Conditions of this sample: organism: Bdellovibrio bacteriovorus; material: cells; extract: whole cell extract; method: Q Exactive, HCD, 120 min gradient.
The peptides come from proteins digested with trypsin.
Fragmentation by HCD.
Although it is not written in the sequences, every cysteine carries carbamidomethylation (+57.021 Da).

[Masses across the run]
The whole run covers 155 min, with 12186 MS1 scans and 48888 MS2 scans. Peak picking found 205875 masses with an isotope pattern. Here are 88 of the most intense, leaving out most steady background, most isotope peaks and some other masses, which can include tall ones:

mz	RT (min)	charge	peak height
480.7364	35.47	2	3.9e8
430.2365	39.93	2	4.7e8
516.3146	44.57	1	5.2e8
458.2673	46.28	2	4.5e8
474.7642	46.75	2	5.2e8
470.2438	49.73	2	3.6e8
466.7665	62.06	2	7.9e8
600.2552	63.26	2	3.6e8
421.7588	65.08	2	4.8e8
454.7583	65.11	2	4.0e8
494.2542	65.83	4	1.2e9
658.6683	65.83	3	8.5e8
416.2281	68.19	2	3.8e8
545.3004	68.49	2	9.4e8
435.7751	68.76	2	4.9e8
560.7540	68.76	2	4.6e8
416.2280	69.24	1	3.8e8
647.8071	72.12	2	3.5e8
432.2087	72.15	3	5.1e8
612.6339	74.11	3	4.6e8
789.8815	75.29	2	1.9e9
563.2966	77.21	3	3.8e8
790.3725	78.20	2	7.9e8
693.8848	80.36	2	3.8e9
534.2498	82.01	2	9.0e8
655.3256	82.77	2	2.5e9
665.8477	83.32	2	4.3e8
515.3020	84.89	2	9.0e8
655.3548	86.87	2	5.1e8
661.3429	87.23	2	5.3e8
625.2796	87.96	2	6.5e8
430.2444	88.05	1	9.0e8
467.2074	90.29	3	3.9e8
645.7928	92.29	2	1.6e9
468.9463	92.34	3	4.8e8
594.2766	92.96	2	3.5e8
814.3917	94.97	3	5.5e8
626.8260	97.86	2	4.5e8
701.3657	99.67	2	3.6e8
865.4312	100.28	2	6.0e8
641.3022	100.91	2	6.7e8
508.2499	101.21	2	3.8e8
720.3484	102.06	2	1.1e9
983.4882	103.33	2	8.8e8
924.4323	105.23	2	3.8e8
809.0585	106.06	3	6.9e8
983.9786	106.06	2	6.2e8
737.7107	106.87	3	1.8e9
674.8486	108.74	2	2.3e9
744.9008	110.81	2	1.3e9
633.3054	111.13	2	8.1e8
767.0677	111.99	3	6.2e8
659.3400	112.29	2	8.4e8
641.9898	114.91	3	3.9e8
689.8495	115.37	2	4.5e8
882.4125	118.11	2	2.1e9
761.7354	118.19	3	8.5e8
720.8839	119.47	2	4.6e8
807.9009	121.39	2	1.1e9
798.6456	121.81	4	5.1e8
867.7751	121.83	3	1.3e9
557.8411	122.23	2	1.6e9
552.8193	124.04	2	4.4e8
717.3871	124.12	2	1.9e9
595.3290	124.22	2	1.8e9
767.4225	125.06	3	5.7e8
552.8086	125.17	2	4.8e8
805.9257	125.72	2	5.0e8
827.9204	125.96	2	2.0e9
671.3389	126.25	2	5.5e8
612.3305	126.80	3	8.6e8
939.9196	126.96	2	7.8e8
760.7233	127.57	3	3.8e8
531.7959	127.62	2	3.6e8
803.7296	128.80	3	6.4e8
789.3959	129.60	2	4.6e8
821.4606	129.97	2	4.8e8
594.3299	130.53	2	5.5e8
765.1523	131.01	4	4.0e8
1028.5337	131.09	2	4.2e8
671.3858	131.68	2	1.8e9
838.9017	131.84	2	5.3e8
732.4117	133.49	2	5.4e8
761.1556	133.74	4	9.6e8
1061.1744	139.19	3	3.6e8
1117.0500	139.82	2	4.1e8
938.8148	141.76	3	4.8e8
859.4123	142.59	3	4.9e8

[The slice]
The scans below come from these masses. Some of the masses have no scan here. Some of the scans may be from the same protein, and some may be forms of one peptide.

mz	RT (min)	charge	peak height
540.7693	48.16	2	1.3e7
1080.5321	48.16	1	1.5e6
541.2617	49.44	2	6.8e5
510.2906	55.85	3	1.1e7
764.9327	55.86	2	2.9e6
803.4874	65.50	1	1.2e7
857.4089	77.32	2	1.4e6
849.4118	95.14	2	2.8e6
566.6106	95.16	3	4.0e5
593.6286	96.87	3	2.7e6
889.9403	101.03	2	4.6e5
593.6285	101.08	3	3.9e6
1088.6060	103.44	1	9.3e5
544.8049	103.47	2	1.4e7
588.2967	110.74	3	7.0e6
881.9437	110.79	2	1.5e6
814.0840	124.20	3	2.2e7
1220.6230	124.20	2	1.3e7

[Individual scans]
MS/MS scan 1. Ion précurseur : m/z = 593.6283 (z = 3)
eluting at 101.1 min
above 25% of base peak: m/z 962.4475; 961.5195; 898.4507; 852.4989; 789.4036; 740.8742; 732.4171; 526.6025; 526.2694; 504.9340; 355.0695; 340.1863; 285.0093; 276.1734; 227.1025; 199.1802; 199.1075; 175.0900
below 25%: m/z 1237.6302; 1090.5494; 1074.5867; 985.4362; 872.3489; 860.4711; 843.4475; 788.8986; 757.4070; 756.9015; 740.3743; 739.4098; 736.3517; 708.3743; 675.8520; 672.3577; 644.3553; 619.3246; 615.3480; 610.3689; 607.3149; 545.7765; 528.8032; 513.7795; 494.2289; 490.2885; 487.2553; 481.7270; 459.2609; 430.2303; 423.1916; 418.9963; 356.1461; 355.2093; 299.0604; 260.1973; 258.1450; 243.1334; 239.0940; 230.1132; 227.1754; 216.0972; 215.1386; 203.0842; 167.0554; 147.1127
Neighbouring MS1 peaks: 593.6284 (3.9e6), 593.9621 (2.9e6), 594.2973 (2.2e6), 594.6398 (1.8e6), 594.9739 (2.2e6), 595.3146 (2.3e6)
Annotation: {"y1 +K": 147.1127, "y3 +M[+15.9949]E": 423.1916, "y4 +A": 494.2289, "y5 +I": 607.3149, "y6 +E": 736.3517, "y8 +PE": 962.4475, "y8++": 481.7270, "y9 +K": 1090.5494, "y9++": 545.7765, "y10 +F": 1237.6302, "y11++ +L": 675.8520, "y12++ +E": 740.3743, "y13++ +P": 788.8986, "y13+++": 526.2694, "b2 +AM": 203.0842, "y2-H2O": 258.1450, "y4-CH4SO": 430.2303, "y6-CH4SO": 672.3577, "y8-CH4SO": 898.4507, "y9-CH4SO++": 513.7795, "y12-CH4SO++": 708.3743, "y13-CH4SO++": 756.9015, "a2": 175.0900, "PEL internal": 340.1863, "PEE internal": 356.1461, "PELF internal": 487.2553, "PELFK internal": 615.3480, "y13+++ M+1": 526.6025, "y12++ M+1": 740.8742, "y13-CH4SO++ M+1": 757.4070, "y13++ M+1": 789.4036}
Candidate sequences:
#1 AMPELFKPEEIAM[+15.9949]EK | 0.99

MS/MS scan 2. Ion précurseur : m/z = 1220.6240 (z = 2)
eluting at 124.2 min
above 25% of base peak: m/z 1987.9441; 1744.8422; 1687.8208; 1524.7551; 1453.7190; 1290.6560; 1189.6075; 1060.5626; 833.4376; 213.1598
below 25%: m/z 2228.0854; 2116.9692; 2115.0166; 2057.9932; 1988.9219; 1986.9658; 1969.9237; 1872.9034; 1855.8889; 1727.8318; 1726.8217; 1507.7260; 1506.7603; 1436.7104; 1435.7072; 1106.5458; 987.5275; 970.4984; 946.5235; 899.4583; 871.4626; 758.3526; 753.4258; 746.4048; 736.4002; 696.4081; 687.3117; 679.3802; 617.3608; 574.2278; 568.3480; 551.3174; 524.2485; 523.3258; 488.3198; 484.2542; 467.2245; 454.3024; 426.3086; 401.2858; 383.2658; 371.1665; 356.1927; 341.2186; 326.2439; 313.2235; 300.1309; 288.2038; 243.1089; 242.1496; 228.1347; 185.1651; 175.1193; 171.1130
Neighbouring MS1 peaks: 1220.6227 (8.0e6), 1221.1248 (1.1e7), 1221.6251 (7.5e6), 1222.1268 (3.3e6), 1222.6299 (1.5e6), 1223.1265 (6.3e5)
Annotation: {"y1 +R": 175.1193, "y2 +L": 288.2038, "y3 +L": 401.2858, "y4 +S": 488.3198, "y5 +E": 617.3608, "y6 +E": 746.4048, "y7 +S": 833.4376, "y8 +L": 946.5235, "y9 +N": 1060.5626, "y10 +E": 1189.6075, "y11 +T": 1290.6560, "y12 +Y": 1453.7190, "y13 +A": 1524.7551, "y14 +Y": 1687.8208, "y15 +G": 1744.8422, "y16 +Q": 1872.9034, "y18 +AN": 2057.9932, "y19 +G": 2115.0166, "y20 +L": 2228.0854, "b2 +VI": 213.1598, "b3 +L": 326.2439, "b4 +G": 383.2658, "b5 +A": 454.3024, "b6 +N": 568.3480, "b7 +Q": 696.4081, "b8 +G": 753.4258, "b10 +YA": 987.5275, "y12-H2O": 1435.7072, "y13-NH3": 1507.7260, "y15-H2O": 1726.8217, "y16-NH3": 1855.8889, "y17-NH3": 1969.9237, "b6-NH3": 551.3174, "b7-NH3": 679.3802, "b8-NH3": 736.4002, "b9-NH3": 899.4583, "b10-NH3": 970.4984, "a2": 185.1651, "a5": 426.3086, "LG internal": 171.1130, "NL internal": 228.1347, "LGA internal": 242.1496, "NQ internal": 243.1089, "NQG internal": 300.1309, "LGAN internal": 356.1927, "GANQ internal": 371.1665, "y12-H2O M+1": 1436.7104, "y15-H2O M+1": 1727.8318}
Candidate sequences:
#1 VILGANQGYAYTENLSEESLLR | 0.99

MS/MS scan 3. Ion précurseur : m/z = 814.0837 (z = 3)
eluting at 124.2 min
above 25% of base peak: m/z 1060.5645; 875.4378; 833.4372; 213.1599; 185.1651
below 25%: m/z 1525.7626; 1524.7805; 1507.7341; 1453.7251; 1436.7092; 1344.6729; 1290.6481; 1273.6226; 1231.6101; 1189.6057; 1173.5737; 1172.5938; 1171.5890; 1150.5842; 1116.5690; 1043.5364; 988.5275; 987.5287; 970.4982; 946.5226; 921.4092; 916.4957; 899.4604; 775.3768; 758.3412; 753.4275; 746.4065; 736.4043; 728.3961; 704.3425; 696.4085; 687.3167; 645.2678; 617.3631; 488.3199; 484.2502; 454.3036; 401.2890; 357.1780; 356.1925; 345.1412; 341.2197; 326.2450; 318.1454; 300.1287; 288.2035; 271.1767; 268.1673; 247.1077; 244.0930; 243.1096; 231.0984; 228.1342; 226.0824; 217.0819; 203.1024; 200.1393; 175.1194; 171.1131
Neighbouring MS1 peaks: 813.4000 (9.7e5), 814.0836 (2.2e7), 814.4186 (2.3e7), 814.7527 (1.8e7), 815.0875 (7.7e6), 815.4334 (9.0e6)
The same neutral mass as scan 2, at another charge and at about the same time. Recurring here: that scan's y5, y6, y7, y8, y9, y10, y11 and y12.
Annotation: {"y1 +R": 175.1194, "y2 +L": 288.2035, "y3 +L": 401.2890, "y4 +S": 488.3199, "y5 +E": 617.3631, "y6 +E": 746.4065, "y7 +S": 833.4372, "y8 +L": 946.5226, "y9 +N": 1060.5645, "y10 +E": 1189.6057, "y11 +T": 1290.6481, "y12 +Y": 1453.7251, "b2 +VI": 213.1599, "b3 +L": 326.2450, "b5 +GA": 454.3036, "b7 +NQ": 696.4085, "b8 +G": 753.4275, "b9 +Y": 916.4957, "b10 +A": 987.5287, "b11 +Y": 1150.5842, "y2-NH3": 271.1767, "y6-H2O": 728.3961, "y9-NH3": 1043.5364, "y10-H2O": 1171.5890, "y10-NH3": 1172.5938, "y11-NH3": 1273.6226, "y13-NH3": 1507.7341, "b8-NH3": 736.4043, "b9-NH3": 899.4604, "b10-NH3": 970.4982, "a2": 185.1651, "LG internal": 171.1131, "NL-CO internal": 200.1393, "TE-CO internal": 203.1024, "SE internal": 217.0819, "EN-H2O internal": 226.0824, "NL internal": 228.1342, "TE internal": 231.0984, "NQ internal": 243.1096, "EN internal": 244.0930, "NQG internal": 300.1287, "TEN internal": 345.1412, "LGAN internal": 356.1925, "ENL internal": 357.1780, "b10 M+1": 988.5275}
Candidate sequences:
#1 VILGANQGYAYTENLSEESLLR | 0.99

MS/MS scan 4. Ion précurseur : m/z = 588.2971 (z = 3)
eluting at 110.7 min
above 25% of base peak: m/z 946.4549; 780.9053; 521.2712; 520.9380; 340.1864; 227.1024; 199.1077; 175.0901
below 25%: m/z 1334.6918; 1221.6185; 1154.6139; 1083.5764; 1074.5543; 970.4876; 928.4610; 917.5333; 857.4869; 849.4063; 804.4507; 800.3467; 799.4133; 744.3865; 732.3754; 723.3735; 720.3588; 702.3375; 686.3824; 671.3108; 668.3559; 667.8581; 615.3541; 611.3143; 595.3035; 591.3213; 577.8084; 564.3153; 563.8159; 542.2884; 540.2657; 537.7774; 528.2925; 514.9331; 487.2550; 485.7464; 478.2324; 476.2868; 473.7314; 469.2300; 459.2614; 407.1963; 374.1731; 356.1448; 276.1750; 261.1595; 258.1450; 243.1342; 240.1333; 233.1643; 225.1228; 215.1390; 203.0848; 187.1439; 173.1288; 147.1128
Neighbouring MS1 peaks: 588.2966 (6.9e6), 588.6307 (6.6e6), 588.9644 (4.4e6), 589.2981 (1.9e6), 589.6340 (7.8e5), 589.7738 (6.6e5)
Compared with scan 1, this peptide measures about 15.99 Da lighter. The peaks in common include that scan's b2 and y1. Moved by the same mass: scan 1's y3 to 407.1963, y4 to 478.2324, y5 to 591.3213, y6 to 720.3588, y8 to 946.4549.
Annotation: {"y1 +K": 147.1128, "y3 +ME": 407.1963, "y4 +A": 478.2324, "y5 +I": 591.3213, "y6 +E": 720.3588, "y7 +E": 849.4063, "y8 +P": 946.4549, "y8++": 473.7314, "y9 +K": 1074.5543, "y9++": 537.7774, "y10 +F": 1221.6185, "y10++": 611.3143, "y11 +L": 1334.6918, "y11++": 667.8581, "y12++ +E": 732.3754, "y13++ +P": 780.9053, "y13+++": 520.9380, "b2 +AM": 203.0848, "y2-H2O": 258.1450, "y12-H2O++": 723.3735, "b7-H2O": 799.4133, "a2": 175.0901, "PE-CO internal": 199.1077, "EL-CO internal": 215.1390, "EL-H2O internal": 225.1228, "PE internal": 227.1024, "LF-CO internal": 233.1643, "EL internal": 243.1342, "LF internal": 261.1595, "PEL internal": 340.1864, "PEE internal": 356.1448, "PEEI internal": 469.2300, "PELF internal": 487.2550, "PEEIA internal": 540.2657, "PELFK internal": 615.3541, "PEEIAM internal": 671.3108, "y13+++ M+1": 521.2712, "y11++ M+1": 668.3559}
Candidate sequences:
#1 AMPELFKPEEIAMEK | 0.99

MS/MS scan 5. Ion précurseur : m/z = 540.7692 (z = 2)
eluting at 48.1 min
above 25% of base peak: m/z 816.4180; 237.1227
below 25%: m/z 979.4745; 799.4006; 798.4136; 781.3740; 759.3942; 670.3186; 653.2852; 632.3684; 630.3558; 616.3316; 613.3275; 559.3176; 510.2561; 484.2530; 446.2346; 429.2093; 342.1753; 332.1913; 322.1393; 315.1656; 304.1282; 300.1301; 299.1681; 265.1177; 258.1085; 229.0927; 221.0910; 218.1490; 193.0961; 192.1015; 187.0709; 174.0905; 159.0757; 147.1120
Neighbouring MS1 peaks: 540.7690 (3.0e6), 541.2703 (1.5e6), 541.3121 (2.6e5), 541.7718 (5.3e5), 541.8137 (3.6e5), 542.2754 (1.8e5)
Annotation: {"y1 +K": 147.1120, "y2 +A": 218.1490, "y3 +N": 332.1913, "y4 +N": 446.2346, "y5 +L": 559.3176, "y6 +A": 630.3558, "y7 +E": 759.3942, "y8 +G": 816.4180, "y9 +Y": 979.4745, "b2 +TY": 265.1177, "b3 +G": 322.1393, "y3-NH3": 315.1656, "y4-NH3": 429.2093, "y6-NH3": 613.3275, "y8-H2O": 798.4136, "b3-H2O": 304.1282, "a2": 237.1227, "GE-CO internal": 159.0757, "GE internal": 187.0709, "YG-CO internal": 193.0961, "YG internal": 221.0910, "NN internal": 229.0927, "GEA internal": 258.1085, "ALN internal": 299.1681, "NNA internal": 300.1301, "LNN internal": 342.1753}
Candidate sequences:
#1 TYGEALNNAK | 0.99

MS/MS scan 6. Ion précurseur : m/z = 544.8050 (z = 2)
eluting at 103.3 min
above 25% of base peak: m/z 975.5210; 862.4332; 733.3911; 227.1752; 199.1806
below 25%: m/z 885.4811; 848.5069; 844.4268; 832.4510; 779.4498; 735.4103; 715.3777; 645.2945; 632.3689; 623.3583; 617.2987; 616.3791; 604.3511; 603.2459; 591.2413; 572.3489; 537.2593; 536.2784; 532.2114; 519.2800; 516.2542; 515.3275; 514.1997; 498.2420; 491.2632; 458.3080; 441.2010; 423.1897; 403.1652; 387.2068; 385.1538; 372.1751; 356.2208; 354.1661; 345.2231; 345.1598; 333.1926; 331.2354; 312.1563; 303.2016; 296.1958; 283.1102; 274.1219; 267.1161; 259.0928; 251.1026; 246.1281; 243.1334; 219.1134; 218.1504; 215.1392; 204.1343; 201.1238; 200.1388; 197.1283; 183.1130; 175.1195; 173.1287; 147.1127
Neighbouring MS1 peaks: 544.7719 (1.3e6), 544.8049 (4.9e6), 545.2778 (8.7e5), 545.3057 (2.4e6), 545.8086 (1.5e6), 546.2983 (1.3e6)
Annotation: {"y1 +K": 147.1127, "y2 +A": 218.1504, "y3 +L": 331.2354, "y4 +C": 491.2632, "y5 +L": 604.3511, "y6 +E": 733.3911, "y7 +E": 862.4332, "y8 +L": 975.5210, "b2 +LL": 227.1752, "b3 +E": 356.2208, "y2-H2O": 200.1388, "y2-NH3": 201.1238, "y6-H2O": 715.3777, "y7-H2O": 844.4268, "a2": 199.1806, "LE-CO internal": 215.1392, "LE internal": 243.1334, "LC-CO internal": 246.1281, "EE internal": 259.0928, "LC internal": 274.1219, "CLA internal": 345.1598, "LEE-H2O internal": 354.1661, "LEE internal": 372.1751, "ELC-H2O internal": 385.1538, "LCL internal": 387.2068, "ELC internal": 403.1652, "EELC internal": 532.2114}
Candidate sequences:
#1 LLEELCLAK | 0.99

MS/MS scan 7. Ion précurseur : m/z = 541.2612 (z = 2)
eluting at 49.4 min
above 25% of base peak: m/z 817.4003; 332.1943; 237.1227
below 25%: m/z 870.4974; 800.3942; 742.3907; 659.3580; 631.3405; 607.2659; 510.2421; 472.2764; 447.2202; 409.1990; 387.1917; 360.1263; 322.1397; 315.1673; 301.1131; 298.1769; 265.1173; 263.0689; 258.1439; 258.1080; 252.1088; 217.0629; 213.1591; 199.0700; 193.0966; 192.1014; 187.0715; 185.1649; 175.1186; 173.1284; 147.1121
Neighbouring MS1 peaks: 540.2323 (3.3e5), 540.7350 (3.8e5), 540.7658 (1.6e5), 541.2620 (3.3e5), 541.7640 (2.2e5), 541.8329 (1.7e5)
Compared with scan 5, the neutral mass is about 0.98 Da heavier. Shared peaks include that scan's b2, b3, y1 and y3. Shifted by that mass: scan 5's y4 to 447.2202, y6 to 631.3405, y8 to 817.4003.
Annotation: {"y1 +K": 147.1121, "y3 +NA": 332.1943, "y4 +N[+0.9840]": 447.2202, "y6 +AL": 631.3405, "y8 +GE": 817.4003, "y8++": 409.1990, "b2 +TY": 265.1173, "b3 +G": 322.1397, "y3-NH3": 315.1673, "a2": 237.1227, "GE internal": 187.0715, "GEA internal": 258.1080, "N[+0.9840]NA internal": 301.1131}
Candidate sequences:
#1 TYGEALN[+0.9840]NAK | 0.98

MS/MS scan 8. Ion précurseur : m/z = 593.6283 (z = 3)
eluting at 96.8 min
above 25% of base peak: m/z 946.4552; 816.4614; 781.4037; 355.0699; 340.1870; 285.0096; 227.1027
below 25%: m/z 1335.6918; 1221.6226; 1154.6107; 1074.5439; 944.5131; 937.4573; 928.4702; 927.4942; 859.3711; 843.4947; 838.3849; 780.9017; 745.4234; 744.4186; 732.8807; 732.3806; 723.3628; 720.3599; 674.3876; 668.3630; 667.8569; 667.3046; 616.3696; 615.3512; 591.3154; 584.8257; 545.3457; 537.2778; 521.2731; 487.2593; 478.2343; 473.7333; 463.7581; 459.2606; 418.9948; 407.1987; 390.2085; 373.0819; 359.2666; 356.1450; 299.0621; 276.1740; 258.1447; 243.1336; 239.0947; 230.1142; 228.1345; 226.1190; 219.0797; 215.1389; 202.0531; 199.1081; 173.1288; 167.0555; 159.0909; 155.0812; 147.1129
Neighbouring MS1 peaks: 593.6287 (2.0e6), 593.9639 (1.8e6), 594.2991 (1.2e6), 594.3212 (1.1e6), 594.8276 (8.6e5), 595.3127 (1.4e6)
Compared with scan 4, the neutral mass is about 15.99 Da heavier. The peaks in common include scan 4's y6, y8, y8++, y9, y10, y11++, y12++ and y13++. Shifted by that mass: that scan's b2 to 219.0797.
Annotation: {"y1 +K": 147.1129, "y3 +ME": 407.1987, "y4 +A": 478.2343, "y5 +I": 591.3154, "y6 +E": 720.3599, "y8 +PE": 946.4552, "y8++": 473.7333, "y9 +K": 1074.5439, "y10 +F": 1221.6226, "y11++ +L": 667.8569, "y12++ +E": 732.3806, "y13++ +P": 780.9017, "b2 +AM[+15.9949]": 219.0797, "y2-H2O": 258.1447, "y12-H2O++": 723.3628, "b2-CH4SO": 155.0812, "PEL internal": 340.1870, "PEE internal": 356.1450, "PELF internal": 487.2593, "PELFK internal": 615.3512, "y11++ M+1": 668.3630, "y12++ M+1": 732.8807, "y13++ M+1": 781.4037}
Candidate sequences:
#1 AM[+15.9949]PELFKPEEIAMEK | 0.99
Likely co-fragmented peptide: GSVQAAEWLVK, charge 2, m/z 594.33; its peaks: y3 359.2666, y4 545.3457, y5 674.3876, y6 745.4234, y7 816.4614

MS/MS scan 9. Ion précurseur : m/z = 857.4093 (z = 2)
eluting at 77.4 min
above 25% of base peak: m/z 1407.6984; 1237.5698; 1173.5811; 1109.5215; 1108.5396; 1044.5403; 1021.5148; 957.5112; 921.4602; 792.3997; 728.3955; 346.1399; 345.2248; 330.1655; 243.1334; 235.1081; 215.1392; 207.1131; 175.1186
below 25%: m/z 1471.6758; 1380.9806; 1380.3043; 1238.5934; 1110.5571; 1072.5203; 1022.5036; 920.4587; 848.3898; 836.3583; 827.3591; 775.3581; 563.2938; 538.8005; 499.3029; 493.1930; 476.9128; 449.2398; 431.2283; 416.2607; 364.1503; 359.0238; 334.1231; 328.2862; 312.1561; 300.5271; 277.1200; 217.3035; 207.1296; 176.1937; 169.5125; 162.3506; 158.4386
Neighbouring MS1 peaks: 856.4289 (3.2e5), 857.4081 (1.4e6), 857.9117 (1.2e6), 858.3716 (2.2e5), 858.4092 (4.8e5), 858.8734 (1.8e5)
Annotation: {"y1 +R": 175.1186, "y3 +GL": 345.2248, "y4 +A": 416.2607, "y5 +M[+15.9949]": 563.2938, "y7 +TQ": 792.3997, "y8 +Q": 920.4587, "y9 +T": 1021.5148, "y10 +S": 1108.5396, "y11 +E": 1237.5698, "y13 +SF": 1471.6758, "b2 +LE": 243.1334, "b3 +S": 330.1655, "y9-CH4SO": 957.5112, "y10-CH4SO": 1044.5403, "y11-CH4SO": 1173.5811, "b3-H2O": 312.1561, "a2": 215.1392, "SF-CO internal": 207.1131, "SF internal": 235.1081, "FE internal": 277.1200, "ESF-H2O internal": 346.1399, "ESF internal": 364.1503, "ESFE internal": 493.1930}
Candidate sequences:
#1 LESFESTQTQM[+15.9949]AGLR | 0.99

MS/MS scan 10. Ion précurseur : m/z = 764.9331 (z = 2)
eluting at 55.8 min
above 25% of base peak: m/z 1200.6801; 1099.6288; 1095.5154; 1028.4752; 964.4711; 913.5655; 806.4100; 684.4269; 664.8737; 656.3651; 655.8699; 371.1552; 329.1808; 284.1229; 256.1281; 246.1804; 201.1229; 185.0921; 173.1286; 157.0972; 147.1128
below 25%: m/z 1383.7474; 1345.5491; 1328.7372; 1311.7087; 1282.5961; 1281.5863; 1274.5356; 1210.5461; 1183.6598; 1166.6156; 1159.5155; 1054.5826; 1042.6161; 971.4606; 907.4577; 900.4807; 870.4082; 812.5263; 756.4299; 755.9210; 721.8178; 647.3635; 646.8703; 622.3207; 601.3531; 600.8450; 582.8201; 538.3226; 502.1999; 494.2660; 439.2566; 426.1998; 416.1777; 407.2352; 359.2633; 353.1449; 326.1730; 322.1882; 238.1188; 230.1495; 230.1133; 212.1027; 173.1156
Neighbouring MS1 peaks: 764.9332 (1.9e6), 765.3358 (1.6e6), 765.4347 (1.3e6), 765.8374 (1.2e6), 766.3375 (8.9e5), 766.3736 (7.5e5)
Annotation: {"y1 +K": 147.1128, "y2 +V": 246.1804, "y3 +L": 359.2633, "y6 +PVE": 684.4269, "y7 +K": 812.5263, "y8 +T": 913.5655, "y9 +E": 1042.6161, "y10 +G": 1099.6288, "y11 +T": 1200.6801, "y11++": 600.8450, "y12 +Q": 1328.7372, "y12++": 664.8737, "b2 +TV": 201.1229, "b3 +Q": 329.1808, "y11-NH3": 1183.6598, "y12-NH3": 1311.7087, "y12-H2O++": 655.8699, "y12-NH3++": 656.3651, "a2": 173.1286, "prec-H2O++": 755.9210, "QT-H2O internal": 212.1027, "QT internal": 230.1133, "TK internal": 230.1495, "PVE internal": 326.1730, "QTGE internal": 416.1777, "PVEL internal": 439.2566, "PVELV internal": 538.3226}
Candidate sequences:
#1 TVQTGETKPVELVK | 0.99

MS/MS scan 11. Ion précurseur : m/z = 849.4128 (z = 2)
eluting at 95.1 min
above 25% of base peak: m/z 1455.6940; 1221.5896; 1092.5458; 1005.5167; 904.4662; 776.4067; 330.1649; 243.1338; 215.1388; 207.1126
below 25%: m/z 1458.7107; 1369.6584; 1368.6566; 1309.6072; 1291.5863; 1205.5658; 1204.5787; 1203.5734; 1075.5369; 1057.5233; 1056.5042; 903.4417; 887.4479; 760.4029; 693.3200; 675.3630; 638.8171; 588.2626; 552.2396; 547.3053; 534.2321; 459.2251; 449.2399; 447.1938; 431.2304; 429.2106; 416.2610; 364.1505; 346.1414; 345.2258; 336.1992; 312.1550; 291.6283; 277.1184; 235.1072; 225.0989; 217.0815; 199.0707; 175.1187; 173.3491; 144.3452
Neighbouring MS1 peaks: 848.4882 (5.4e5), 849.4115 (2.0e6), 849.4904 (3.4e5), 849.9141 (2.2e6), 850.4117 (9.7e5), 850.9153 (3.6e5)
Relative to scan 9, the neutral mass is about 15.99 Da lighter. Recurring here: that scan's b2, b3, y1, y3 and y4. Shifted by that mass: scan 9's y5 to 547.3053, y7 to 776.4067, y8 to 904.4662, y9 to 1005.5167, y10 to 1092.5458.
Annotation: {"y1 +R": 175.1187, "y3 +GL": 345.2258, "y4 +A": 416.2610, "y5 +M": 547.3053, "y6 +Q": 675.3630, "y7 +T": 776.4067, "y8 +Q": 904.4662, "y9 +T": 1005.5167, "y10 +S": 1092.5458, "y11 +E": 1221.5896, "y12 +F": 1368.6566, "y13 +S": 1455.6940, "b2 +LE": 243.1338, "b3 +S": 330.1649, "y8-NH3": 887.4479, "y11-H2O": 1203.5734, "b3-H2O": 312.1550, "b4-H2O": 459.2251, "b5-H2O": 588.2626, "a2": 215.1388, "ES-H2O internal": 199.0707, "SF-CO internal": 207.1126, "ES internal": 217.0815, "SF internal": 235.1072, "FE internal": 277.1184, "ESF-H2O internal": 346.1414, "ESF internal": 364.1505, "y11-H2O M+1": 1204.5787, "y12 M+1": 1369.6584}
Candidate sequences:
#1 LESFESTQTQMAGLR | 0.99

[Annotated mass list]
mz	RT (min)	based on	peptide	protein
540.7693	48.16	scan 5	TYGEALNNAK	pmbA
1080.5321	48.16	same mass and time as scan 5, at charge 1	TYGEALNNAK	pmbA
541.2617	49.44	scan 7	TYGEALN[+0.9840]NAK	pmbA
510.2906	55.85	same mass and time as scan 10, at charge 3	TVQTGETKPVELVK	pmbA
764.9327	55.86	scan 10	TVQTGETKPVELVK	pmbA
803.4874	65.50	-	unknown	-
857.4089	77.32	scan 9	LESFESTQTQM[+15.9949]AGLR	pmbA
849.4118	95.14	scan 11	LESFESTQTQMAGLR	pmbA
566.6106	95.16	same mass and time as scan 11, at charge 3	LESFESTQTQMAGLR	pmbA
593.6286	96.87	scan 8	AM[+15.9949]PELFKPEEIAMEK	pmbA
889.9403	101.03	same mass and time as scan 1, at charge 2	AMPELFKPEEIAM[+15.9949]EK	pmbA
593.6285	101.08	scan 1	AMPELFKPEEIAM[+15.9949]EK	pmbA
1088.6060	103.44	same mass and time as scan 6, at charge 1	LLEELCLAK	pmbA
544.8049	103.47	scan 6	LLEELCLAK	pmbA
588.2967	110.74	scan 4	AMPELFKPEEIAMEK	pmbA
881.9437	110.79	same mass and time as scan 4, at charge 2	AMPELFKPEEIAMEK	pmbA
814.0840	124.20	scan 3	VILGANQGYAYTENLSEESLLR	pmbA
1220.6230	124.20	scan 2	VILGANQGYAYTENLSEESLLR	pmbA

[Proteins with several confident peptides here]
- Scans 1, 2, 3, 4, 5, 6, 7, 8, 9, 10 and 11: 6 peptides of Putative inactivated Zn-dependent peptidase, PMBA ortholog (pmbA, Q6MPA0). These scans cover residues 41-101, 107-121 and 128-136 of its 447 residues.